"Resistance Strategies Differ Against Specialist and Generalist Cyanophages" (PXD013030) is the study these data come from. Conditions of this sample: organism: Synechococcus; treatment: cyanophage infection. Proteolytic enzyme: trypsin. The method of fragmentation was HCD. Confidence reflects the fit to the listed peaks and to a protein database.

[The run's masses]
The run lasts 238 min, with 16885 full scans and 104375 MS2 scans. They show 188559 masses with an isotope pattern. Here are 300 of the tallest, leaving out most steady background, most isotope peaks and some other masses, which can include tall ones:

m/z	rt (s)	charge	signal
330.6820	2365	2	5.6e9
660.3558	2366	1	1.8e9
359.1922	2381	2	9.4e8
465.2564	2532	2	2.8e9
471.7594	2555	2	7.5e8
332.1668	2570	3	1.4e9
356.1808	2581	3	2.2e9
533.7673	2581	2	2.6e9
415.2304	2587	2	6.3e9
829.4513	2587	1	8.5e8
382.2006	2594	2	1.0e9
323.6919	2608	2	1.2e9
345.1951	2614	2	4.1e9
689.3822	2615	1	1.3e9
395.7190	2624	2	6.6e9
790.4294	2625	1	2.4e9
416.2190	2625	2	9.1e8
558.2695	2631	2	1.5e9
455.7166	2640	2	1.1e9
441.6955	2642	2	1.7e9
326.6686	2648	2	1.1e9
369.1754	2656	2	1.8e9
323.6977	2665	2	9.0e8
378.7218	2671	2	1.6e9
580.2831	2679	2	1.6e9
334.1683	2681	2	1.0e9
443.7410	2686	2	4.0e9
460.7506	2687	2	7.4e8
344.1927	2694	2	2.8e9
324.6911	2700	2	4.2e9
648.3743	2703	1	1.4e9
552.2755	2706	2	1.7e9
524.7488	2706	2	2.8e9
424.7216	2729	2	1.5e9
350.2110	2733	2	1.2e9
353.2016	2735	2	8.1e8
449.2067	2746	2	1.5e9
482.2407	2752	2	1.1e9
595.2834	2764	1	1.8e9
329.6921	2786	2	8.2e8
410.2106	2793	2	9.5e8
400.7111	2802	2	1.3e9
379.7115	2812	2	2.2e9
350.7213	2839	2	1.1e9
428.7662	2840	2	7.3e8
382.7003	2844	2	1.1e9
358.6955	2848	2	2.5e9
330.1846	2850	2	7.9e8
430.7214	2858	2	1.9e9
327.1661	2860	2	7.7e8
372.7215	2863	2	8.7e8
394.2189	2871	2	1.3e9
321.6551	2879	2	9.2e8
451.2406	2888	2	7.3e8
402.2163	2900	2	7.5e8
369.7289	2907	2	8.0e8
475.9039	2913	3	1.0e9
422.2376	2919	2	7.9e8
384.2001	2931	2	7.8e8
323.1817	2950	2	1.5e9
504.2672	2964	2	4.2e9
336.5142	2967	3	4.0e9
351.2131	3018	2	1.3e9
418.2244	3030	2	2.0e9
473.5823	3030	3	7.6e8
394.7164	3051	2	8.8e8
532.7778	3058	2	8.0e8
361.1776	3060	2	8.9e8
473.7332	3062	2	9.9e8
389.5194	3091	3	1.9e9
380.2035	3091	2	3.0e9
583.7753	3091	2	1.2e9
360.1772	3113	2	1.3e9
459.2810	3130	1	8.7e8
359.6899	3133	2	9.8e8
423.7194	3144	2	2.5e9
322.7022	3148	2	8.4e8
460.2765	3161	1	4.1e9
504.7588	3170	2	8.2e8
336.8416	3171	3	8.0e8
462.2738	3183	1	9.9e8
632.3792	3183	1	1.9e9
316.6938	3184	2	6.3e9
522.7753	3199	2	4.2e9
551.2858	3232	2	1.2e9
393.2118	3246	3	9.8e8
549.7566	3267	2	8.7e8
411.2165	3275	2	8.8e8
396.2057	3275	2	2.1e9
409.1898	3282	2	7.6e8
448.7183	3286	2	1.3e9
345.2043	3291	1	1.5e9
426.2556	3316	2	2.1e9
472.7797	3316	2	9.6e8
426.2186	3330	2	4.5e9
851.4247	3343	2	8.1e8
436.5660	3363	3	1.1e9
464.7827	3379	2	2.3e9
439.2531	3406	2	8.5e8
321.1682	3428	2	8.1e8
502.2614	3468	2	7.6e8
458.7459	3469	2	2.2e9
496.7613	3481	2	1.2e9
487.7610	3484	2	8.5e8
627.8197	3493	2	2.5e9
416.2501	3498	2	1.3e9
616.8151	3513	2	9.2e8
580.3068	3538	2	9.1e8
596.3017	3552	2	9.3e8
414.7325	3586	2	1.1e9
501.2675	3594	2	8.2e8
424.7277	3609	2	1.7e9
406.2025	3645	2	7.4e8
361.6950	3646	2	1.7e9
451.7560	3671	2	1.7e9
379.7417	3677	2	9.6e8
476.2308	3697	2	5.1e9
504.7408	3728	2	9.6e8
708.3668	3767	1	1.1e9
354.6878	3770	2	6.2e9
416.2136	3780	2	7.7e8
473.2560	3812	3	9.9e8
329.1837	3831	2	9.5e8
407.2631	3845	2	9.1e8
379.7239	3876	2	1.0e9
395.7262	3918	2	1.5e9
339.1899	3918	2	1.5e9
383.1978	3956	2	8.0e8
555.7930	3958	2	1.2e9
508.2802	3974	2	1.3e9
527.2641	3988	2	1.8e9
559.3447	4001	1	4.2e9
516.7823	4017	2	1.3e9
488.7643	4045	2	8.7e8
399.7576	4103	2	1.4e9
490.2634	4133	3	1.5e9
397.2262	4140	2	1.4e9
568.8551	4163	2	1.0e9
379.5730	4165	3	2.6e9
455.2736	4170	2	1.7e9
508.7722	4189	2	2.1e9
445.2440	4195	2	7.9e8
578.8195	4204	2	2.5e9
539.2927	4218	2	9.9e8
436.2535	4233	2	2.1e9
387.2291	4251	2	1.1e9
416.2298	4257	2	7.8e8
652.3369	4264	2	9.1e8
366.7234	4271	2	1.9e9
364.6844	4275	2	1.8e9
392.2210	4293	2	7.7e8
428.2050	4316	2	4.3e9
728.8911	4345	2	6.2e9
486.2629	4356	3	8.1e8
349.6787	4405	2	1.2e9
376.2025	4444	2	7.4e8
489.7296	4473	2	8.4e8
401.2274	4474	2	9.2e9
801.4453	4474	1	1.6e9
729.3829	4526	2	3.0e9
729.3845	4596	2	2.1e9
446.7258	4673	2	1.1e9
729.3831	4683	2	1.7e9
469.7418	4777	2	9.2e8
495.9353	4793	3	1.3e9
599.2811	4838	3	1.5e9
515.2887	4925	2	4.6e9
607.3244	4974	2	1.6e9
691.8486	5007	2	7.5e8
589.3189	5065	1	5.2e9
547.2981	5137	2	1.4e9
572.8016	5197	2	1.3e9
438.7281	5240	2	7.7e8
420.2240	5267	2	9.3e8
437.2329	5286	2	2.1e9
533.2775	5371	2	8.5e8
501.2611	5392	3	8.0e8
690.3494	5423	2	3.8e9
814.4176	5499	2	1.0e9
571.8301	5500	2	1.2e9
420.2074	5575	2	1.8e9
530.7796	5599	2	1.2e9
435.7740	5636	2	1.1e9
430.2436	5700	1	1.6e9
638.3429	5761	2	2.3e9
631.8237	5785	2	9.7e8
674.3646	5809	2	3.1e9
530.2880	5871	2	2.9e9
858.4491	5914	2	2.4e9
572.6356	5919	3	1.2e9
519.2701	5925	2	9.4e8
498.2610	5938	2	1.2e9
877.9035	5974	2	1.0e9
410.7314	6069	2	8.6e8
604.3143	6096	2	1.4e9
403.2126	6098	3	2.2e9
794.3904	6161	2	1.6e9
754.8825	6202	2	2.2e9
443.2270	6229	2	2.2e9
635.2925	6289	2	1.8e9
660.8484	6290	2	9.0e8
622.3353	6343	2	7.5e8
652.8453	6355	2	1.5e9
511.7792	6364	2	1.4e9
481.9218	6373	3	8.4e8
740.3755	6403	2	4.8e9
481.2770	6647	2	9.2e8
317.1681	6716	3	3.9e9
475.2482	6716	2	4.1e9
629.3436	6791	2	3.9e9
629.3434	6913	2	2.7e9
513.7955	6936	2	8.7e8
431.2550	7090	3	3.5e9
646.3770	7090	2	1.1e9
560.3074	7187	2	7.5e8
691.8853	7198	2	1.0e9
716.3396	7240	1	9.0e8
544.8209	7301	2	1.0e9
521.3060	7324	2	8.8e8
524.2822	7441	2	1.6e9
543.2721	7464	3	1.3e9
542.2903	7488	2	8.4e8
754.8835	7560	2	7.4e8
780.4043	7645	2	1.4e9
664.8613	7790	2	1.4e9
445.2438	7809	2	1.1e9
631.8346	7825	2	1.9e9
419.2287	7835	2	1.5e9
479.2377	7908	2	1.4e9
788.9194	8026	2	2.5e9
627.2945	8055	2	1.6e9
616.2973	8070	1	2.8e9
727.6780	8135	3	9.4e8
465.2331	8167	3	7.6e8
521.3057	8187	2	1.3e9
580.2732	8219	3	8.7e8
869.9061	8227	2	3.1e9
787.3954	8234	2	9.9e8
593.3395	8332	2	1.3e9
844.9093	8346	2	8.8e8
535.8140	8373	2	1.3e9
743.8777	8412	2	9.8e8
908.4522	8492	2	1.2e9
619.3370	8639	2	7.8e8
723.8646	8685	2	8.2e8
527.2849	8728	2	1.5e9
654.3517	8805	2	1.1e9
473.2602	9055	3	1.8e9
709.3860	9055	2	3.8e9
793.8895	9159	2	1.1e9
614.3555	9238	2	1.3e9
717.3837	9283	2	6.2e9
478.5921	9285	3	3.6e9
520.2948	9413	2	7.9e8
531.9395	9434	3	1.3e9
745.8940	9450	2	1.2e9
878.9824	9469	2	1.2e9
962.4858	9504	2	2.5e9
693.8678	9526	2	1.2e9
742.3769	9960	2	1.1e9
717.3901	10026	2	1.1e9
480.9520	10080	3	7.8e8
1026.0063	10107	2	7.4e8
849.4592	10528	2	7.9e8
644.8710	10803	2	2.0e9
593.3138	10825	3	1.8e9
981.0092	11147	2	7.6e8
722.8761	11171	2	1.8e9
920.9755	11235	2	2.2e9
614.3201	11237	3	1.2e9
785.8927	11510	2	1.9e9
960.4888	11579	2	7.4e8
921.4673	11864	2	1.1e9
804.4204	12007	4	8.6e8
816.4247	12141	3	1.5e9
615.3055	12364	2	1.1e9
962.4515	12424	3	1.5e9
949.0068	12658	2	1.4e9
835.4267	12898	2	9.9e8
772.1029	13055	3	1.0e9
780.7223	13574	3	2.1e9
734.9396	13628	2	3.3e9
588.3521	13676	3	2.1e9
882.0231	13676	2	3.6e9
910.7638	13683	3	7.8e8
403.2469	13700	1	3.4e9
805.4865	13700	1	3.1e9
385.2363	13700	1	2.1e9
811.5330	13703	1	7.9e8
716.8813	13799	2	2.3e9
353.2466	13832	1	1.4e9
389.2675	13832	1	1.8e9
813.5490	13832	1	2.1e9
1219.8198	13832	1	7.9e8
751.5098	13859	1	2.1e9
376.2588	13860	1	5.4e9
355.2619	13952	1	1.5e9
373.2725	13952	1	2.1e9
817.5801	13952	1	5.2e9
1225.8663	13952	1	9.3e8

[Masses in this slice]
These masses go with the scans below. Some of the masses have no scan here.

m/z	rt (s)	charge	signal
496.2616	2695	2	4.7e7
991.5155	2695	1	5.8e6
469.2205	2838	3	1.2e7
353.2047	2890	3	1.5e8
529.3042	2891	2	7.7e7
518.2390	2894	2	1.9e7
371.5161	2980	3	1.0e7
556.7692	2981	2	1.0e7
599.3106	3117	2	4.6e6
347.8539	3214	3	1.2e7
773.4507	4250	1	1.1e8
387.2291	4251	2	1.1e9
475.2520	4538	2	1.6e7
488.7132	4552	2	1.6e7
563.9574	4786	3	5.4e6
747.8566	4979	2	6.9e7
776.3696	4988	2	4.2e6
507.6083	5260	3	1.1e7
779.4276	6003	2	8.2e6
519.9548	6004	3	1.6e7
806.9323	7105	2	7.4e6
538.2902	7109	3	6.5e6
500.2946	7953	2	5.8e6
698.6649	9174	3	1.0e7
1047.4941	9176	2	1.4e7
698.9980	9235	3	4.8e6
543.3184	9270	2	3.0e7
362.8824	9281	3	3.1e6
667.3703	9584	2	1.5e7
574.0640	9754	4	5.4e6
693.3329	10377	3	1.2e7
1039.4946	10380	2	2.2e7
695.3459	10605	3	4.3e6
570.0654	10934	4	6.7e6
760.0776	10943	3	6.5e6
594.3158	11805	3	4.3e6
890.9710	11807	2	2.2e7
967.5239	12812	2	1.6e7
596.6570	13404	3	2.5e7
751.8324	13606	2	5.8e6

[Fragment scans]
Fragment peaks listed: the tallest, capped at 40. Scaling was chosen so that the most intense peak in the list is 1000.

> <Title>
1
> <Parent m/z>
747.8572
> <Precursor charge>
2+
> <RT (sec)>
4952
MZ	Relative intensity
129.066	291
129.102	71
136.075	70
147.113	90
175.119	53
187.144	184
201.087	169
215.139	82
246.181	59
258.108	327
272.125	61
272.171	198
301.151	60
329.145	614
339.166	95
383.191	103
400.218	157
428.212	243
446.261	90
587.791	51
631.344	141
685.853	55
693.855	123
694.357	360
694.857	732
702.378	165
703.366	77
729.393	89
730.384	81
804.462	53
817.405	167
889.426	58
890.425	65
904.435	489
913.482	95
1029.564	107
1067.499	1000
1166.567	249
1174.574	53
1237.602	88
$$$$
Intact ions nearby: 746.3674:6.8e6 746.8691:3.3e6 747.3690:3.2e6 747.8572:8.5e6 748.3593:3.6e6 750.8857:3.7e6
Ranked matches:
- GAEAVYSDAGQAEVK: very strong, 99%
Marked peaks: b2 at 129.066, y1-H2O at 129.102, immonium Y at 136.075, y1 at 147.113, internal AE at 201.087, y2 at 246.181, b3 at 258.108, internal AEA at 272.125, a4 at 301.151, b4 at 329.145, a5 at 400.218, b5 at 428.212, y4 at 446.261, y6 at 631.344, y7 at 702.378, y8 at 817.405, y9 at 904.435, y10 at 1067.499, y11 at 1166.567, y12 at 1237.602

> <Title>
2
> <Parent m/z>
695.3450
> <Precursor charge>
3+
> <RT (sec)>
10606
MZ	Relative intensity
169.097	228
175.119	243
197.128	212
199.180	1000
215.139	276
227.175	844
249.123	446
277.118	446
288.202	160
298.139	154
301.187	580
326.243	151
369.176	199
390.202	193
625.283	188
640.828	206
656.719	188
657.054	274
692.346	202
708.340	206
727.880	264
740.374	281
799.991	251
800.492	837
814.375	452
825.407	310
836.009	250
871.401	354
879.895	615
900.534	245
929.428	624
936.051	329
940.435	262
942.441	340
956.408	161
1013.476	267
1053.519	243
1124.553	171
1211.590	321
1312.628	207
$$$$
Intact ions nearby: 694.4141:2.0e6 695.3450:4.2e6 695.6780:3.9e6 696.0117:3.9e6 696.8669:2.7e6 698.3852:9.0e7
Ranked matches:
- LLVMDEATSALDYETERK: very strong, 99%
Marked peaks: a2 at 199.180, b2 at 227.175, b3 at 326.243, y12^2 at 692.346, y14^2 at 814.375, y6 at 825.407, y15^2 at 879.895, y16^2 at 929.428, y7 at 940.435, y8 at 1053.519, y9 at 1124.553, y10 at 1211.590, y11 at 1312.628

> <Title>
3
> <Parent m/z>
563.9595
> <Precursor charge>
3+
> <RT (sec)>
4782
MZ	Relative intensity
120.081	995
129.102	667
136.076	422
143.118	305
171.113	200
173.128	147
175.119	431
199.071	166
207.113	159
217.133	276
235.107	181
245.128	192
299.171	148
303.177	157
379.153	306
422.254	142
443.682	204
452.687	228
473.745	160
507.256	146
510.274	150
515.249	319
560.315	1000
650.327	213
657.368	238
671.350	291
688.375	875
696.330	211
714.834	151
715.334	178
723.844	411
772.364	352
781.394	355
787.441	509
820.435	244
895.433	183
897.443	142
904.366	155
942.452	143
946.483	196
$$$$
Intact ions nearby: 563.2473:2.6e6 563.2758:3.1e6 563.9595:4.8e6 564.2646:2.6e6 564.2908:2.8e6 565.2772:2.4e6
Ranked matches:
- GLKNEADAAAVEAM[Oxidation]RK: strong, 90%
Marked peaks: y1-H2O at 129.102, a2 at 143.118, b2 at 171.113, y14^3 at 507.256, y5 at 650.327, y13^2 at 696.330, b8-H2O at 781.394, y7 at 820.435

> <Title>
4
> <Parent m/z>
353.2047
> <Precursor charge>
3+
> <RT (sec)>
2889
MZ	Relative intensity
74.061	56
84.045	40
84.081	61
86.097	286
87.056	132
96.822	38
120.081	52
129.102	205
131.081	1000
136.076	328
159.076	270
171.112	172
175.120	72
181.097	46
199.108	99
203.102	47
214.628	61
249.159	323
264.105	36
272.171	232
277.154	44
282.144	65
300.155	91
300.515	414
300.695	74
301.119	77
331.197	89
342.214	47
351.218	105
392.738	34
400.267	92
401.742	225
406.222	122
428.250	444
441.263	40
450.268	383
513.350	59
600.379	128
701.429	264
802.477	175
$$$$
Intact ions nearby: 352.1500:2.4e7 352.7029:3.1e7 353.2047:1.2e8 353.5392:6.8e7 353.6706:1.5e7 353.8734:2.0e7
Ranked matches:
- SAPTTSLKPR: very strong, 99%
Marked peaks: immonium T at 74.061, immonium K-NH3 at 84.081, immonium L/I at 86.097, a2 at 131.081, b2 at 159.076, internal PT-CO at 171.112, y1 at 175.120, internal PT-H2O at 181.097, internal PT at 199.108, internal TT at 203.102, y2 at 272.171, internal PTT-H2O at 282.144, internal PTT at 300.155, y8^3 at 300.515, y5^2 at 300.695, y6-H2O^2 at 342.214, y6^2 at 351.218, y7-H2O^2 at 392.738, y3 at 400.267, y7^2 at 401.742, y8-H2O^2 at 441.263, y8^2 at 450.268, y4 at 513.350, y5 at 600.379, y6 at 701.429, y7 at 802.477

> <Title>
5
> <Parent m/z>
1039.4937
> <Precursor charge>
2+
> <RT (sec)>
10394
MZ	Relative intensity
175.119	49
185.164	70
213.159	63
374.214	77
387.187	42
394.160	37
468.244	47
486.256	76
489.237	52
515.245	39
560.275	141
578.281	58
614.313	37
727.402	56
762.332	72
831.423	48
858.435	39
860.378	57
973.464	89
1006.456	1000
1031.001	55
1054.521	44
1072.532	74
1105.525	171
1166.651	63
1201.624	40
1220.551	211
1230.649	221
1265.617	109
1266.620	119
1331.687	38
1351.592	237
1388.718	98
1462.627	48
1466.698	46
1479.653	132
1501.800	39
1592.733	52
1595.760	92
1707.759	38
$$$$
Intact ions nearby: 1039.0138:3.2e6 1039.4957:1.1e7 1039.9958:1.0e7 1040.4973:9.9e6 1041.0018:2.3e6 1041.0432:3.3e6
Ranked matches:
- LVGTDLQMDVPFSDADQAR: very strong, 99%
Marked peaks: y1 at 175.119, a2 at 185.164, b2 at 213.159, y3 at 374.214, internal GTDL at 387.187, b5-H2O at 468.244, b5 at 486.256, y4 at 489.237, y5 at 560.275, b7 at 727.402, y7 at 762.332, b8 at 858.435, b9 at 973.464, y9 at 1006.456, b10-H2O at 1054.521, b10 at 1072.532, y10 at 1105.525, y11 at 1220.551, y12 at 1351.592, y13-NH3 at 1462.627, y13 at 1479.653, y14 at 1592.733, y15 at 1707.759

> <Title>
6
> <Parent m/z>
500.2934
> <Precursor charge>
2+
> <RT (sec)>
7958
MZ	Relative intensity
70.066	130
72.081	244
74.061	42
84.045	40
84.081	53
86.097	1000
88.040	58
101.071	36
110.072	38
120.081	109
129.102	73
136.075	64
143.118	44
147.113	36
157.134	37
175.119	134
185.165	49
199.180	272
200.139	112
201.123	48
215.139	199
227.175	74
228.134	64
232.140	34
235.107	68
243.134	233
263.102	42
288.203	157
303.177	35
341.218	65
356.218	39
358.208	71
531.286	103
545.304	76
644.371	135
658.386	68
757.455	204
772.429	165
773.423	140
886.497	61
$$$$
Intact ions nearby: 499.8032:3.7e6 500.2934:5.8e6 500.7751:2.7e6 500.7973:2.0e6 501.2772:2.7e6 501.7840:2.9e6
Ranked matches:
- IEIIQDLR: very strong, 99%
Marked peaks: immonium E-H2O at 84.045, immonium L/I at 86.097, immonium D at 88.040, immonium Q at 101.071, y1 at 175.119, internal II-CO at 199.180, a2 at 215.139, internal II at 227.175, b2 at 243.134, y2 at 288.203, b3 at 356.218, y4 at 531.286, y5 at 644.371, y6 at 757.455, y7 at 886.497

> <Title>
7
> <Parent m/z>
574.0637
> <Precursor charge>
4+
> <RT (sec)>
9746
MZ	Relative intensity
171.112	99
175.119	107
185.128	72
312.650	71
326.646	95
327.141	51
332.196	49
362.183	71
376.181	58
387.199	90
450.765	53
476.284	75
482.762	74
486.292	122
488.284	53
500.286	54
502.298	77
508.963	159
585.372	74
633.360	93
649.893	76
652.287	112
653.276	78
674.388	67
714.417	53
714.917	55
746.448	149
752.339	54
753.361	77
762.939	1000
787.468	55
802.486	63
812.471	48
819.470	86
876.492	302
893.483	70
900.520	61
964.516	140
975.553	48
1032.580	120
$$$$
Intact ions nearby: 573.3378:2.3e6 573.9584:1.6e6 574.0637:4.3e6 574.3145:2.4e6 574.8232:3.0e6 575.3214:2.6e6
Ranked matches:
- QGLSM[Oxidation]HVPEELRLPTLTTVR: strong, 90%
Marked peaks: internal GL at 171.112, y1 at 175.119, b6-H2O^2 at 326.646, b6-NH3^2 at 327.141, b7-H2O^2 at 376.181, y4 at 476.284, y13^3 at 508.963, y10^2 at 585.372, y11^2 at 649.893, b6-H2O at 652.287, b6-NH3 at 653.276, y12^2 at 714.417, y12^2 iso1 at 714.917, b7-NH3 at 752.339, y13^2 at 762.939, y7 at 787.468, y14^2 at 812.471
Probable second peptide in the scan: AIAM[Oxidation]IFPELK (2+, m/z 574.82): b2 at 185.128, y4 at 486.292, y5 at 633.360, y6 at 746.448, y7 at 893.483, y8 at 964.516

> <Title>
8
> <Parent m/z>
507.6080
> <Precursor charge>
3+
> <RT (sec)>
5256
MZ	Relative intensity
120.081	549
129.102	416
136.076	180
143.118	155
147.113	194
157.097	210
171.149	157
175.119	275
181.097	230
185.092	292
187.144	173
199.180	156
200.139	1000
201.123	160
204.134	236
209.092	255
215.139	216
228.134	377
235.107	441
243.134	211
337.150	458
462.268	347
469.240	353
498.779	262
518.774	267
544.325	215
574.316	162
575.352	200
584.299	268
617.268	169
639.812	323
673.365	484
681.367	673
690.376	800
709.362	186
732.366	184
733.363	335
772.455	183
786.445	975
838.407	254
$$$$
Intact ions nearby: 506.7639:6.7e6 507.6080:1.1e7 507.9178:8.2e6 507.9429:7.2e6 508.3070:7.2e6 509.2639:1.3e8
Ranked matches:
- KLASQM[Oxidation]GVDLSTVR: strong, 90%
Marked peaks: y1 at 175.119, y4 at 462.268, y5 at 575.352, y6 at 690.376, b7 at 732.366

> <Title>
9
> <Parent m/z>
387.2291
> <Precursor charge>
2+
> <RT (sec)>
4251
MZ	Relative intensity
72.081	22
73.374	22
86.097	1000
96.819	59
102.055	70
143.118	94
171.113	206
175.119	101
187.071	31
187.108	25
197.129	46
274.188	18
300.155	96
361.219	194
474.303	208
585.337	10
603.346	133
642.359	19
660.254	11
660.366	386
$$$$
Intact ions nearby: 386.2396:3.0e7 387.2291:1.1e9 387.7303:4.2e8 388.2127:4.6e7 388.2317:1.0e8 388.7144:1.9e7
Ranked matches:
- LGEISVR: very strong, 99%
Marked peaks: immonium V at 72.081, immonium L/I at 86.097, immonium E at 102.055, a2 at 143.118, b2 at 171.113, y1 at 175.119, internal GE at 187.071, internal SV at 187.108, y2 at 274.188, b3 at 300.155, y3 at 361.219, y4 at 474.303, y5-H2O at 585.337, y5 at 603.346, y6-H2O at 642.359, y6 at 660.366

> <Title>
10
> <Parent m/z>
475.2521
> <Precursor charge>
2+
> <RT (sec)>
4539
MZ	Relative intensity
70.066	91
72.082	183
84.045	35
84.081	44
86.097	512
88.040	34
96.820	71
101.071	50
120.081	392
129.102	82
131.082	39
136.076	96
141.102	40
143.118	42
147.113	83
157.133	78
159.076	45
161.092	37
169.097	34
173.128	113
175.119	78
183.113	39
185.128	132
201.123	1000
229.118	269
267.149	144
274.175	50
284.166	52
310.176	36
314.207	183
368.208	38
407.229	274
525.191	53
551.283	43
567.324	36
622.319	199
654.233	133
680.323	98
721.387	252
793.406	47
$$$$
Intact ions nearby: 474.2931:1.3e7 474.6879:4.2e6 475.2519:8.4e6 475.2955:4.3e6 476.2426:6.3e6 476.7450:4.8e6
Ranked matches:
- DLVSQPYK: very strong, 98%
Marked peaks: immonium P at 70.066, immonium V at 72.082, immonium Q-NH3 at 84.045, immonium K-NH3 at 84.081, immonium L/I at 86.097, a1 at 88.040, immonium Q at 101.071, y1-H2O at 129.102, immonium Y at 136.076, y1 at 147.113, a2 at 201.123, b2 at 229.118, y2 at 310.176, y3 at 407.229, y5 at 622.319, y6 at 721.387

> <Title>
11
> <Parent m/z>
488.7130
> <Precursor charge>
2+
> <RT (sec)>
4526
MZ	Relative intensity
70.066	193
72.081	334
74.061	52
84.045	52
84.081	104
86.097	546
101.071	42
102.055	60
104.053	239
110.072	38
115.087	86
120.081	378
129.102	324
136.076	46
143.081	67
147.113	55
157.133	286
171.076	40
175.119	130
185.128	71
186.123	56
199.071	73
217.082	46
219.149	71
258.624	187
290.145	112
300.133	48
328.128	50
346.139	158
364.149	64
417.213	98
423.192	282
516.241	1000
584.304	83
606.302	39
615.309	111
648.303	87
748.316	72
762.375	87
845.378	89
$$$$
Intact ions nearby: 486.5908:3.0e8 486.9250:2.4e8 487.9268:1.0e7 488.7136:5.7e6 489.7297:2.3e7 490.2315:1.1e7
Ranked matches:
- MPGDDWQK: strong, 90%
Marked peaks: immonium P at 70.066, immonium Q-NH3 at 84.045, immonium K-NH3 at 84.081, immonium Q at 101.071, immonium M at 104.053, y1-H2O at 129.102, y1 at 147.113, y7^2 at 423.192, y6 at 748.316, y7 at 845.378

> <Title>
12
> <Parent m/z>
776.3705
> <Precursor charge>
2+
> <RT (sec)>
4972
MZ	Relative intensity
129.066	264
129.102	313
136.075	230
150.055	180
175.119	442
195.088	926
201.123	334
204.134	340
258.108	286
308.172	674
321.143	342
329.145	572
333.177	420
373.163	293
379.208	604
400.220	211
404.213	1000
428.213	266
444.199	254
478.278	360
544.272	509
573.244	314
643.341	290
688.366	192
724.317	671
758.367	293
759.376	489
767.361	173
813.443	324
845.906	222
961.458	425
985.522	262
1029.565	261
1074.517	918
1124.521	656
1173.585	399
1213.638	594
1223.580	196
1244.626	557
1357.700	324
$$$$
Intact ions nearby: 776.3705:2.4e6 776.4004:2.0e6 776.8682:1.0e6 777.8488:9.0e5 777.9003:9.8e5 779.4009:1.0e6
Ranked matches:
- GAEAVYSDAGQAE[Carbamidomethyl]VK: very weak, 25%
- GAEAVYSDAGQAEVK[Carbamidomethyl]: very weak, 10%
Same sequence; the site is what is uncertain.
Marked peaks (best match): b2 at 129.066, y1-H2O at 129.102, immonium Y at 136.075, b3 at 258.108, b4 at 329.145, a5 at 400.220, b5 at 428.213, y6 at 688.366, precursor-H2O^2 at 767.361, y9 at 961.458, y10 at 1124.521, y11 at 1223.580

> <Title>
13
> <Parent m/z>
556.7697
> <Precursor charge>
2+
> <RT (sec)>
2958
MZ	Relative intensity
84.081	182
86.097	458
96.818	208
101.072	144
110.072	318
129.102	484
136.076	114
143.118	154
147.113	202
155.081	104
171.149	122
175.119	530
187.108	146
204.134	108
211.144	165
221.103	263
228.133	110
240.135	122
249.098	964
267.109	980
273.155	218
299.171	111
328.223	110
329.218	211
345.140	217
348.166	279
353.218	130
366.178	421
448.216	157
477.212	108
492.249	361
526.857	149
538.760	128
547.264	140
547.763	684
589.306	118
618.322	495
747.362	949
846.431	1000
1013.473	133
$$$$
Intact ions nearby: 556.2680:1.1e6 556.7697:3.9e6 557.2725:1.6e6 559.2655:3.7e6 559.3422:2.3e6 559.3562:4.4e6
Ranked matches:
- EHVEGLSGER: very strong, 99%
Marked peaks: immonium L/I at 86.097, immonium H at 110.072, y1 at 175.119, b2-H2O at 249.098, b2 at 267.109, b3-H2O at 348.166, b3 at 366.178, y4 at 448.216, b4-H2O at 477.212, y9^2 at 492.249, precursor-H2O^2 at 547.763, y6 at 618.322, y7 at 747.362, y8 at 846.431

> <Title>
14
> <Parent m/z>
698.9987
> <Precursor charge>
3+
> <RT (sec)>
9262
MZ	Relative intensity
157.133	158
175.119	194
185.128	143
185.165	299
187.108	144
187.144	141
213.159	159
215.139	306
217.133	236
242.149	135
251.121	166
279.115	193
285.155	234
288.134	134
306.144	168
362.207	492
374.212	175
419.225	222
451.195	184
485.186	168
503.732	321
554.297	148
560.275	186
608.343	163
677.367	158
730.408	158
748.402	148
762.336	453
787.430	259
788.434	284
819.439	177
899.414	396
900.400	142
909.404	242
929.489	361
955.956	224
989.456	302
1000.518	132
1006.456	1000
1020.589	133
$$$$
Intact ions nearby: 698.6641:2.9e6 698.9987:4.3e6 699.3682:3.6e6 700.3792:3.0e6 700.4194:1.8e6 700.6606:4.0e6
Ranked matches:
- LVGTDLQM[Oxidation]DVPFSDADQAR with an M+1 precursor: strong, 90%
Marked peaks: y1 at 175.119, a2 at 185.165, b2 at 213.159, y3 at 374.212, y9^2 at 503.732, y5 at 560.275, y7 at 762.336, y8 at 909.404, b9 at 989.456, y9 at 1006.456

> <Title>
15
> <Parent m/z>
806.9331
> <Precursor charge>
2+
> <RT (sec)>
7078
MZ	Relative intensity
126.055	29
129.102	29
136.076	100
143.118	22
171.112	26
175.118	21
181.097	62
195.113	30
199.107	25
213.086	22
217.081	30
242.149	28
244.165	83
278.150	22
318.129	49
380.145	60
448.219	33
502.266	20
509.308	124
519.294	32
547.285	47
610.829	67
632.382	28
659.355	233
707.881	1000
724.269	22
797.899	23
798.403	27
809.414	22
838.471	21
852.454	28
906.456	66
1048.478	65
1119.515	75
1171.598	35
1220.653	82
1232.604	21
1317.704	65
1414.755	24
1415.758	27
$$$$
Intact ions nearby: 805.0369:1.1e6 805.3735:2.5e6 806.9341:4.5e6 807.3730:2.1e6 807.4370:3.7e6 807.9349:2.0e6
Ranked matches:
- PTPPPEGVSLEPPAPK: strong, 90%
Marked peaks: y1-H2O at 129.102, a2 at 171.112, b2-H2O at 181.097, internal PP at 195.113, b2 at 199.107, y2 at 244.165, b3-H2O at 278.150, y5 at 509.308, y12^2 at 610.829, y13^2 at 659.355, y14^2 at 707.881, y8 at 838.471, y12 at 1220.653, y13 at 1317.704, y14 at 1414.755, y14 iso1 at 1415.758

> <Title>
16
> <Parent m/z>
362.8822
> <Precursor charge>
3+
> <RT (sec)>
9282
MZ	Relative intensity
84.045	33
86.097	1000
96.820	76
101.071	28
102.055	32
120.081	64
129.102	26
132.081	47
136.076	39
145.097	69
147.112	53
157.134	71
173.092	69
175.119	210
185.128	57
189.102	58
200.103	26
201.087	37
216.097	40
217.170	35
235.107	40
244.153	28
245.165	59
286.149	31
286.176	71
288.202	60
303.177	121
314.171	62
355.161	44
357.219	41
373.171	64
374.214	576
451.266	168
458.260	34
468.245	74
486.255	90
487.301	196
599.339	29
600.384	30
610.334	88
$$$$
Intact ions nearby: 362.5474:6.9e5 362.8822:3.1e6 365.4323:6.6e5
Ranked matches:
- TAIAELLAQR with an M+1 precursor: very strong, 99%
Marked peaks: immonium E-H2O at 84.045, immonium L/I at 86.097, immonium Q at 101.071, immonium E at 102.055, a2 at 145.097, internal AI-CO at 157.134, b2 at 173.092, y1 at 175.119, internal AI at 185.128, internal AQ at 200.103, internal AE at 201.087, y4^2 at 244.153, y2-NH3 at 286.149, b3 at 286.176, y2 at 303.177, internal IAE at 314.171, y3 at 374.214, a5 at 458.260, b5-H2O at 468.245, b5 at 486.255, y4 at 487.301, b6 at 599.339, y5 at 600.384

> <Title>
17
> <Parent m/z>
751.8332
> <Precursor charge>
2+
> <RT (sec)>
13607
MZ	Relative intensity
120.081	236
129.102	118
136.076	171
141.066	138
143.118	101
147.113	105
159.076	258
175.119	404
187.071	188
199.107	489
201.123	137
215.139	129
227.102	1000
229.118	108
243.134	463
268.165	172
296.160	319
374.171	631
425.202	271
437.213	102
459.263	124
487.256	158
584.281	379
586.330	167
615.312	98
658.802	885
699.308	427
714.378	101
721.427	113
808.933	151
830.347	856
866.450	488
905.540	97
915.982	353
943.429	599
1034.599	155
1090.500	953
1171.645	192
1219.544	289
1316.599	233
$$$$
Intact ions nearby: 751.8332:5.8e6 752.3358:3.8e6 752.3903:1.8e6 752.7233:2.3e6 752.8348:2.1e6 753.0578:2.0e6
Ranked matches:
- GEPEFLMDFFDR: very strong, 99%
Marked peaks: immonium F at 120.081, a2 at 159.076, y1 at 175.119, b2 at 187.071, internal EP-CO at 199.107, internal EP at 227.102, internal PEF at 374.171, y3 at 437.213, internal PEFL at 487.256, y4 at 584.281, y10^2 at 658.802, y5 at 699.308, y6 at 830.347, y7 at 943.429, y8 at 1090.500, y9 at 1219.544, y10 at 1316.599

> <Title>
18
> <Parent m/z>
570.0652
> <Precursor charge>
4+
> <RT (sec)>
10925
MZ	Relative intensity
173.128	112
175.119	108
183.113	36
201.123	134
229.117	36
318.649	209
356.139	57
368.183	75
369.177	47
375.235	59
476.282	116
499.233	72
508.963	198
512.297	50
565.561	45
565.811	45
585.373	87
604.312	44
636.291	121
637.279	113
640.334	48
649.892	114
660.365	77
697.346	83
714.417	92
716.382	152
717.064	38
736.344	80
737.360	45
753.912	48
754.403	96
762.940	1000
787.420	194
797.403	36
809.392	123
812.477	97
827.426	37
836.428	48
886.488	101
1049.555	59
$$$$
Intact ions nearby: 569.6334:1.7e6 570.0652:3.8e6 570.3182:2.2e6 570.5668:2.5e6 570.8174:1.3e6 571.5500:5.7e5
Relative to scan 7, this peptide measures about 15.99 Da lighter. Recurring here: that scan's y1, y4, y10^2, y11^2, y12^2, y13^2, y13^3 and y14^2.
Ranked matches:
- QGLSMHVPEELRLPTLTTVR: very strong, 99%
Marked peaks: internal LS-CO at 173.128, y1 at 175.119, internal LS-H2O at 183.113, internal LS at 201.123, b6-H2O^2 at 318.649, internal SMH at 356.139, b7-H2O^2 at 368.183, b4-NH3 at 369.177, y3 at 375.235, y4 at 476.282, b5-H2O at 499.233, y13^3 at 508.963, precursor-H2O^4 at 565.561, precursor-NH3^4 at 565.811, y10^2 at 585.373, b6-H2O at 636.291, b6-NH3 at 637.279, y11^2 at 649.892, y17^3 at 660.365, y12^2 at 714.417, y19^3 at 717.064, b7-NH3 at 736.344, y13^2 at 762.940, y14^2 at 812.477, b15-NH3^2 at 836.428

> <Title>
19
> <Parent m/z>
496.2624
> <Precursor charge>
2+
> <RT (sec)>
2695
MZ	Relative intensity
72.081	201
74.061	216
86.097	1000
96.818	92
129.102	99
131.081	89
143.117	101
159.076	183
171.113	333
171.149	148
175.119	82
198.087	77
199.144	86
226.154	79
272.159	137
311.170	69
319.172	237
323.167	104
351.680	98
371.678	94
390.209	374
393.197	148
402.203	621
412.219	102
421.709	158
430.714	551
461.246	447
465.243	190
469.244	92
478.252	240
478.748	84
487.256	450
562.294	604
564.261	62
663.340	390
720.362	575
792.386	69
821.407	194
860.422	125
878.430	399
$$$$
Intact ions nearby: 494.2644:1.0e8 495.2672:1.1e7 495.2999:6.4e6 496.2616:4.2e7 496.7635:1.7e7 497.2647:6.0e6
Ranked matches:
- LGTGTTAAGSR: very strong, 99%
Marked peaks: immonium T at 74.061, immonium L/I at 86.097, internal GT-CO at 131.081, a2 at 143.117, internal GT at 159.076, b2 at 171.113, y1 at 175.119, b3 at 272.159, b4-H2O at 311.170, y3 at 319.172, y7-H2O^2 at 323.167, y8-H2O^2 at 351.680, y4 at 390.209, y9-H2O^2 at 402.203, b5-H2O at 412.219, y10-H2O^2 at 430.714, y5 at 461.246, precursor-H2O^2 at 487.256, y6 at 562.294, y7 at 663.340, y8 at 720.362, y9 at 821.407, y10-H2O at 860.422, y10 at 878.430

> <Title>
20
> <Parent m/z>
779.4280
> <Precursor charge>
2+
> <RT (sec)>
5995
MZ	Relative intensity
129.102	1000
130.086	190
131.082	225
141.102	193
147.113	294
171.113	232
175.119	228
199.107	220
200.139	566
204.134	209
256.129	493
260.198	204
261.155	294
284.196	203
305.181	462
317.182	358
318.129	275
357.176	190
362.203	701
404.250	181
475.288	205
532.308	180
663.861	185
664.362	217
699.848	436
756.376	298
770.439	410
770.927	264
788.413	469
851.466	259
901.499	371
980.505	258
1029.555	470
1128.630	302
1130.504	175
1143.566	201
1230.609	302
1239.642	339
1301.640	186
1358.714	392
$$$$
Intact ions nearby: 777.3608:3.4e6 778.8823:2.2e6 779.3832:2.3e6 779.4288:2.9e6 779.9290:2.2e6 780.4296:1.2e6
Ranked matches:
- AKTEVQIAEQEAIK: very strong, 99%
Marked peaks: y1-H2O at 129.102, y1-NH3 at 130.086, y1 at 147.113, b2 at 200.139, y2 at 260.198, internal EVQ at 357.176, b7 at 770.439, y7 at 788.413, y8 at 901.499, y9 at 1029.555, y10 at 1128.630, y12 at 1358.714

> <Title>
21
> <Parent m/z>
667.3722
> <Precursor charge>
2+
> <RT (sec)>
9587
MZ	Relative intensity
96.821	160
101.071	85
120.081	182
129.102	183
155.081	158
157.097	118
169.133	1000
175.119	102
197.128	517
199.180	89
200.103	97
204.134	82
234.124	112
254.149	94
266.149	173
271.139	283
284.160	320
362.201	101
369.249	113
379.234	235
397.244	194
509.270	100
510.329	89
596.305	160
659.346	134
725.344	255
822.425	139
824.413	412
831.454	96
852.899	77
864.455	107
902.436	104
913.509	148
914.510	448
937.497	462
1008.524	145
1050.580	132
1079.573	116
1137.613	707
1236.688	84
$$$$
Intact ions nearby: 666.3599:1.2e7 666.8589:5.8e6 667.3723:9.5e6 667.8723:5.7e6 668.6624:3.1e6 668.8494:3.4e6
Ranked matches:
- PVSILVESFGTGK: very strong, 99%
Marked peaks: immonium F at 120.081, y1-H2O at 129.102, a2 at 169.133, b2 at 197.128, y2 at 204.134, b3-H2O at 266.149, b3 at 284.160, y4 at 362.201, a4 at 369.249, b4-H2O at 379.234, b4 at 397.244, y5 at 509.270, b5 at 510.329, y6 at 596.305, y7 at 725.344, y8 at 824.413, y9 at 937.497, y10 at 1050.580, y11 at 1137.613, y12 at 1236.688

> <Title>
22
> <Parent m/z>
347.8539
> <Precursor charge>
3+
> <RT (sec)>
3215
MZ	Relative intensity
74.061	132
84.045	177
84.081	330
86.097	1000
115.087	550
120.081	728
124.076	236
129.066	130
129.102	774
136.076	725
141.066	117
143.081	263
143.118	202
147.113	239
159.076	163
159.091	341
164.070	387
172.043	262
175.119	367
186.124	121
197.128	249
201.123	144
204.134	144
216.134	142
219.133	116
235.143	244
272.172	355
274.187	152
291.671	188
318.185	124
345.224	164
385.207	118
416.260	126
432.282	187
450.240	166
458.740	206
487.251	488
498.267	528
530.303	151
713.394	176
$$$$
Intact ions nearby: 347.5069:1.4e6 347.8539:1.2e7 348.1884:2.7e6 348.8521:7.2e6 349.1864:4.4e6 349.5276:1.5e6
Ranked matches:
- AAWSKPEPR: very strong, 99%
Marked peaks: immonium E-H2O at 84.045, immonium K-NH3 at 84.081, a2 at 115.087, b2 at 143.081, immonium W at 159.091, y1 at 175.119, y2 at 272.172, y7^2 at 450.240, y4 at 498.267, y6 at 713.394

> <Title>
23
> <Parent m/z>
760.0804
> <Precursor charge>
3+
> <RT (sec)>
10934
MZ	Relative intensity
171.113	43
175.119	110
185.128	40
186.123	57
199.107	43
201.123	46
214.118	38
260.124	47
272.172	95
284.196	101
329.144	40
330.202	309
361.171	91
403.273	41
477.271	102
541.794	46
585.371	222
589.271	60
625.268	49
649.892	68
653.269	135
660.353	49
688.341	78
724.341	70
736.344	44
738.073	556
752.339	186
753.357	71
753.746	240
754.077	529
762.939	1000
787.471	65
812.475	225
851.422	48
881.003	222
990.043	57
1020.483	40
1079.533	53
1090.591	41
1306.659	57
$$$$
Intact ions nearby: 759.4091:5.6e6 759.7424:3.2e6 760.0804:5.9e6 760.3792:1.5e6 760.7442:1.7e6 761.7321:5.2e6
Ranked matches:
- QGLSMHVPEELRLPTLTTVR with an M+1 precursor: weak, 60%
- Q[Deamidated]GLSMHVPEELRLPTLTTVR: very weak, 30%
The extra dalton could be deamidation or an isotope peak.
Marked peaks (best match): internal GL at 171.113, y1 at 175.119, internal PT at 199.107, internal LS at 201.123, y10^2 at 585.371, y11^2 at 649.892, b7-NH3 at 736.344, precursor-H2O^3 at 753.746, precursor-NH3^3 at 754.077, y13^2 at 762.939, y7 at 787.471, y14^2 at 812.475, y15^2 at 881.003, y17^2 at 990.043

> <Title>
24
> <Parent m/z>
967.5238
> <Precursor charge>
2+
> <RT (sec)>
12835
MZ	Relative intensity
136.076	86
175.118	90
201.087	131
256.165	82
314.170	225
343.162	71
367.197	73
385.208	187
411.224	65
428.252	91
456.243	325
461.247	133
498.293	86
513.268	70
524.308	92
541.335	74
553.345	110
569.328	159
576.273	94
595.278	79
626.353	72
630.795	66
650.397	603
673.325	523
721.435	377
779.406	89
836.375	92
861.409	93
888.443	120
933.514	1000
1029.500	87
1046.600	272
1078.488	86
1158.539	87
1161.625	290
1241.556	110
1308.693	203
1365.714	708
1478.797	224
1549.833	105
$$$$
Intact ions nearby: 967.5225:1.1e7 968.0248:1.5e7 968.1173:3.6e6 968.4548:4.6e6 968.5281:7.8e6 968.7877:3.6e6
Ranked matches:
- AELAALGFDLPDAPPPLAR: very strong, 99%
Marked peaks: y1 at 175.118, b2 at 201.087, internal LAA at 256.165, b3 at 314.170, b4-H2O at 367.197, b4 at 385.208, a5 at 428.252, b5 at 456.243, a6 at 541.335, y5 at 553.345, b6 at 569.328, b7 at 626.353, y6 at 650.397, y7 at 721.435, b9 at 888.443, y9 at 933.514, y10 at 1046.600, y11 at 1161.625, y12 at 1308.693, y13 at 1365.714, y14 at 1478.797, y15 at 1549.833

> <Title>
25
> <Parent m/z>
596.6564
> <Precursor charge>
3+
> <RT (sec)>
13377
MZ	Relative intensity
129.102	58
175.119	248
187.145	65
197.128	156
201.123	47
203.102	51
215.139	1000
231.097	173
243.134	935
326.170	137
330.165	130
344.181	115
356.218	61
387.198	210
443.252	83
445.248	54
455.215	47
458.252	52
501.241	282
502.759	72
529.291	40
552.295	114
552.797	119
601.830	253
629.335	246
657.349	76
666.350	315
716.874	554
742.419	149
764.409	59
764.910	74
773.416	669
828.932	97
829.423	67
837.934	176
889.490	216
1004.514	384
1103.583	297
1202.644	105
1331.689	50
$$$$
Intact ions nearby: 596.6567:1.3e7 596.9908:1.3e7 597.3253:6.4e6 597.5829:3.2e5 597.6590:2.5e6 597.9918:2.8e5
Ranked matches:
- LELTEVVDFLKNPDR: very strong, 99%
Marked peaks: y1 at 175.119, internal TE-CO at 203.102, a2 at 215.139, internal TE at 231.097, b2 at 243.134, internal ELT-H2O at 326.170, internal TEV at 330.165, internal ELT at 344.181, b3 at 356.218, y3 at 387.198, internal LTEV at 443.252, y7^2 at 445.248, y4 at 501.241, y8^2 at 502.759, y9^2 at 552.295, y9^2 iso1 at 552.797, y10^2 at 601.830, y5 at 629.335, y11-H2O^2 at 657.349, y11^2 at 666.350, y12^2 at 716.874, y6 at 742.419, y13-H2O^2 at 764.409, y13-H2O^2 iso1 at 764.910, y13^2 at 773.416, y14-H2O^2 at 828.932, y14-NH3^2 at 829.423, y14^2 at 837.934, y7 at 889.490, y8 at 1004.514, y9 at 1103.583, y10 at 1202.644, y11 at 1331.689

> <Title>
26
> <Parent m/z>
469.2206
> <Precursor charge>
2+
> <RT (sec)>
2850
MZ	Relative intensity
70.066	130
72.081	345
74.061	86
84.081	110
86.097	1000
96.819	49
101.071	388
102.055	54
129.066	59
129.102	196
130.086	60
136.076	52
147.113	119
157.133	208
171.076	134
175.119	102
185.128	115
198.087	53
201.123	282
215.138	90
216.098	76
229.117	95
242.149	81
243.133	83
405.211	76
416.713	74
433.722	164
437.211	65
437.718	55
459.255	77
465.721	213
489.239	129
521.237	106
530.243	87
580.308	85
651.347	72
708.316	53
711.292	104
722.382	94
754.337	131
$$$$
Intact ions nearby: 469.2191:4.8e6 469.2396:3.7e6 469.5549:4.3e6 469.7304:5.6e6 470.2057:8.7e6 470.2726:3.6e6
Ranked matches: unidentified

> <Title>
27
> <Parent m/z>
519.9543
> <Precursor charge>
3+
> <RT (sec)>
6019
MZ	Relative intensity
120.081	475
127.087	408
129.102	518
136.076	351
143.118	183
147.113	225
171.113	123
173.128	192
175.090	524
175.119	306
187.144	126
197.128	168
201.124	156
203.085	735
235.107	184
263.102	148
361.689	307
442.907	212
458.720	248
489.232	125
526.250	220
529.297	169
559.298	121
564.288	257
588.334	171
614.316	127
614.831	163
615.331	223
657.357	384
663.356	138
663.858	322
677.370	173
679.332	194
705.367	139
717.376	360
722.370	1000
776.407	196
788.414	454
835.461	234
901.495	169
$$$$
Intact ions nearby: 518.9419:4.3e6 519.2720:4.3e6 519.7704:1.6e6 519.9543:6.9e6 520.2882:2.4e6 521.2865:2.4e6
The same neutral mass as scan 20, at another charge and at about the same time. The peaks in common include that scan's y1, y7 and y8.
Ranked matches:
- AKTEVQIAEQEAIK: very strong, 99%
Marked peaks: y1-H2O at 129.102, y1 at 147.113, b5 at 529.297, y5 at 588.334, b11^2 at 614.316, b6 at 657.357, y6 at 717.376, y7 at 788.414, y8 at 901.495

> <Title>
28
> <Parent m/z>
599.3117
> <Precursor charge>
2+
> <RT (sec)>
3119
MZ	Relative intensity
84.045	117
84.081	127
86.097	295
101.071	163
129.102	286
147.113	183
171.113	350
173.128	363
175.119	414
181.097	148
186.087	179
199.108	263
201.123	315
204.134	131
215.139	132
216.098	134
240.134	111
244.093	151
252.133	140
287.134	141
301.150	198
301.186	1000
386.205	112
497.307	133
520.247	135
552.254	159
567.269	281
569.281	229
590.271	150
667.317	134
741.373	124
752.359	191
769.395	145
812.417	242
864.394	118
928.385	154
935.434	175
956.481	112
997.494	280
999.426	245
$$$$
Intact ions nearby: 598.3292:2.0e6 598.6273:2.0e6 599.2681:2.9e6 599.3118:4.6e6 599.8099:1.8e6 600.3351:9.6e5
Ranked matches:
- VTGQADEPVPGK: very strong, 99%
Marked peaks: immonium E-H2O at 84.045, immonium K-NH3 at 84.081, immonium Q at 101.071, y1-H2O at 129.102, y1 at 147.113, a2 at 173.128, b2 at 201.123, y2 at 204.134, b3-H2O at 240.134, internal TGQ at 287.134, y3 at 301.186, b4 at 386.205, y5 at 497.307, y7 at 741.373, y8 at 812.417, y10 at 997.494

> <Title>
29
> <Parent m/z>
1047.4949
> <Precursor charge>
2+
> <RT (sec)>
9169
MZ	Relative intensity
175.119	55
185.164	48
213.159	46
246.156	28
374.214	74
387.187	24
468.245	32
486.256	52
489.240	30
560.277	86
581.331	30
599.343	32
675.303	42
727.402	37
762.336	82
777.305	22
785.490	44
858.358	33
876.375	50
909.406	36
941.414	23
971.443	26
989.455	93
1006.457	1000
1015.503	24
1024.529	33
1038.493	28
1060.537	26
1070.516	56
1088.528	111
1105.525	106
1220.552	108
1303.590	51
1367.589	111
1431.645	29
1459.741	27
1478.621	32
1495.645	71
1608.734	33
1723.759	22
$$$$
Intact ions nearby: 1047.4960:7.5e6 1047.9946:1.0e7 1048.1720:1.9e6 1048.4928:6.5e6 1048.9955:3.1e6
Against scan 5, this peptide measures about 16.00 Da heavier. Shared peaks include that scan's y1, y3, y4, y5, y7, y9, y10 and y11. Moved by the same mass: that scan's b9 to 989.455, b10 to 1088.528, y12 to 1367.589, y13 to 1495.645, y14 to 1608.734.
Ranked matches:
- LVGTDLQM[Oxidation]DVPFSDADQAR: very strong, 99%
Marked peaks: y1 at 175.119, a2 at 185.164, b2 at 213.159, y2 at 246.156, y3 at 374.214, internal GTDL at 387.187, b5-H2O at 468.245, b5 at 486.256, y4 at 489.240, y5 at 560.277, b6-H2O at 581.331, b6 at 599.343, y6 at 675.303, b7 at 727.402, y7 at 762.336, y8 at 909.406, y17^2 at 941.414, b9-H2O at 971.443, b9 at 989.455, y9 at 1006.457, b10-CH4SO at 1024.529, precursor-H2O^2 at 1038.493, a10 at 1060.537, b10-H2O at 1070.516, b10 at 1088.528, y10 at 1105.525, y11 at 1220.552, y12-CH4SO at 1303.590, y12 at 1367.589, y13-CH4SO at 1431.645, y13-NH3 at 1478.621, y13 at 1495.645, y14 at 1608.734, y15 at 1723.759

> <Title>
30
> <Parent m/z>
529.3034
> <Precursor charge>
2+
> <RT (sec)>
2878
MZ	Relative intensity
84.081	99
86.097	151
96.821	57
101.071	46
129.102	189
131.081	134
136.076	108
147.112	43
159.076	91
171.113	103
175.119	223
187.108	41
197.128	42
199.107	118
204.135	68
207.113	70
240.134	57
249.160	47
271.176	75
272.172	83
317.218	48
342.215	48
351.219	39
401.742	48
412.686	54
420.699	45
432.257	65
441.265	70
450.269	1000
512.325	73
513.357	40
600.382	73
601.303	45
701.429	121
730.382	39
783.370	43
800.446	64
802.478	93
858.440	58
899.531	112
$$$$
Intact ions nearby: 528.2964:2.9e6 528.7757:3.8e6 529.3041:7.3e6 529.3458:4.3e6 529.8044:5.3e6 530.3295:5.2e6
The same neutral mass as scan 4, in a different charge state and at about the same time. Shared peaks include that scan's y1, y2, y5, y6, y6^2, y7, y7^2 and y8^2.
Ranked matches:
- SAPTTSLKPR: very strong, 99%
Marked peaks: immonium K-NH3 at 84.081, immonium L/I at 86.097, a2 at 131.081, b2 at 159.076, internal PT-CO at 171.113, y1 at 175.119, internal PT at 199.107, y2 at 272.172, y6-H2O^2 at 342.215, y6^2 at 351.219, y7^2 at 401.742, y8-H2O^2 at 441.265, y8^2 at 450.269, y5 at 600.382, y6 at 701.429, y7 at 802.478, y8 at 899.531

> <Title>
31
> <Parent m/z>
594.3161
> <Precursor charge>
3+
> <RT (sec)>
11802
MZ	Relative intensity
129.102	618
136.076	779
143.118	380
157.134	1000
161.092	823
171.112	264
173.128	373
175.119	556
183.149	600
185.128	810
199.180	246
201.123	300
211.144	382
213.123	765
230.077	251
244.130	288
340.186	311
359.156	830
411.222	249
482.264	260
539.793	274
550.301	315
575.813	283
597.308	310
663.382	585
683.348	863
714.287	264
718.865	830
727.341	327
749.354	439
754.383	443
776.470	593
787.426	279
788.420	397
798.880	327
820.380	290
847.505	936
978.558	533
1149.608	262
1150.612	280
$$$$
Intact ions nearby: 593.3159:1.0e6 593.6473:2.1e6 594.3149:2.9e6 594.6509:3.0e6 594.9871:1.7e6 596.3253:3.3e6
Ranked matches:
- SGVDPEELKAPIEAALAA: strong, 90%
Marked peaks: y2 at 161.092, b3 at 244.130, internal PIE at 340.186, b4 at 359.156, internal APIE at 411.222, b13^2 at 683.348, b7 at 714.287, b14^2 at 718.865, b15^2 at 754.383

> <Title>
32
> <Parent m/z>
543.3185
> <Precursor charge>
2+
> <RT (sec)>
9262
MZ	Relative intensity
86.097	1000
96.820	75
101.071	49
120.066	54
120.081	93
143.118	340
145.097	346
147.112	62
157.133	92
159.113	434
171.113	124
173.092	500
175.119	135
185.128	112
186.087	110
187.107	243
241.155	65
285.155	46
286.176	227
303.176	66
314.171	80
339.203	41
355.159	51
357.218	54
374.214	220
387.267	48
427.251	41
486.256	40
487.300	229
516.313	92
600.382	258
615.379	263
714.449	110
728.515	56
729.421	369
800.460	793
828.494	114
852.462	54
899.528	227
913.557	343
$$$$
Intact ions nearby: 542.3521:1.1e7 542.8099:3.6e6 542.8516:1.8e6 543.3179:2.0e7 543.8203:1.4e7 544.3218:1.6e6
Ranked matches:
- TAIAELLAQR: very strong, 99%
Marked peaks: immonium L/I at 86.097, immonium Q at 101.071, a2 at 145.097, internal AI-CO at 157.133, b2 at 173.092, y1 at 175.119, internal AI at 185.128, b3 at 286.176, y2 at 303.176, internal IAE at 314.171, b4-H2O at 339.203, b4 at 357.218, y3 at 374.214, internal IAEL at 427.251, b5 at 486.256, y4 at 487.300, y5 at 600.382, y6 at 729.421, y7 at 800.460, y8 at 913.557

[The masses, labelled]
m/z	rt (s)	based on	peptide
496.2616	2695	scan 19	LGTGTTAAGSR
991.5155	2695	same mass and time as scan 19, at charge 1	LGTGTTAAGSR
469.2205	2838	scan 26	no label
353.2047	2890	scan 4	SAPTTSLKPR
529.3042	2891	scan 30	SAPTTSLKPR
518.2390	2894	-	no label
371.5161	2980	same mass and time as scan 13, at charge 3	EHVEGLSGER
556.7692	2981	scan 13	EHVEGLSGER
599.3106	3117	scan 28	VTGQADEPVPGK
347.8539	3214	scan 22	AAWSKPEPR
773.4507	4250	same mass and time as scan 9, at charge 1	LGEISVR
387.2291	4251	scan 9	LGEISVR
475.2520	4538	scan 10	DLVSQPYK
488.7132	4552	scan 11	MPGDDWQK
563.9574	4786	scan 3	GLKNEADAAAVEAM[Oxidation]RK
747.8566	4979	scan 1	GAEAVYSDAGQAEVK
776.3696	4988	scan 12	GAEAVYSDAGQAE[Carbamidomethyl]VK (only a guess)
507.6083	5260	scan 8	KLASQM[Oxidation]GVDLSTVR
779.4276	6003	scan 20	AKTEVQIAEQEAIK
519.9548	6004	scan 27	AKTEVQIAEQEAIK
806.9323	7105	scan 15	PTPPPEGVSLEPPAPK
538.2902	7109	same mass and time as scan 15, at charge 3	PTPPPEGVSLEPPAPK
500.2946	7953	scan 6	IEIIQDLR
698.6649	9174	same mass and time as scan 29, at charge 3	LVGTDLQM[Oxidation]DVPFSDADQAR
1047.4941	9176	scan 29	LVGTDLQM[Oxidation]DVPFSDADQAR
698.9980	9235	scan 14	LVGTDLQM[Oxidation]DVPFSDADQAR with an M+1 precursor
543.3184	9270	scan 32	TAIAELLAQR
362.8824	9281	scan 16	TAIAELLAQR with an M+1 precursor
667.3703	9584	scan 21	PVSILVESFGTGK
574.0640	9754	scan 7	QGLSM[Oxidation]HVPEELRLPTLTTVR
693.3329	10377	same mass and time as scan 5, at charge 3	LVGTDLQMDVPFSDADQAR
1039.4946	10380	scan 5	LVGTDLQMDVPFSDADQAR
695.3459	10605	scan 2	LLVMDEATSALDYETERK
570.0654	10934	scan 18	QGLSMHVPEELRLPTLTTVR
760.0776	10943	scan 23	QGLSMHVPEELRLPTLTTVR with an M+1 precursor (uncertain)
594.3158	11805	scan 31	SGVDPEELKAPIEAALAA
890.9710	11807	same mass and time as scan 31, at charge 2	SGVDPEELKAPIEAALAA
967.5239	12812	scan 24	AELAALGFDLPDAPPPLAR
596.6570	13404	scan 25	LELTEVVDFLKNPDR
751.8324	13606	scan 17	GEPEFLMDFFDR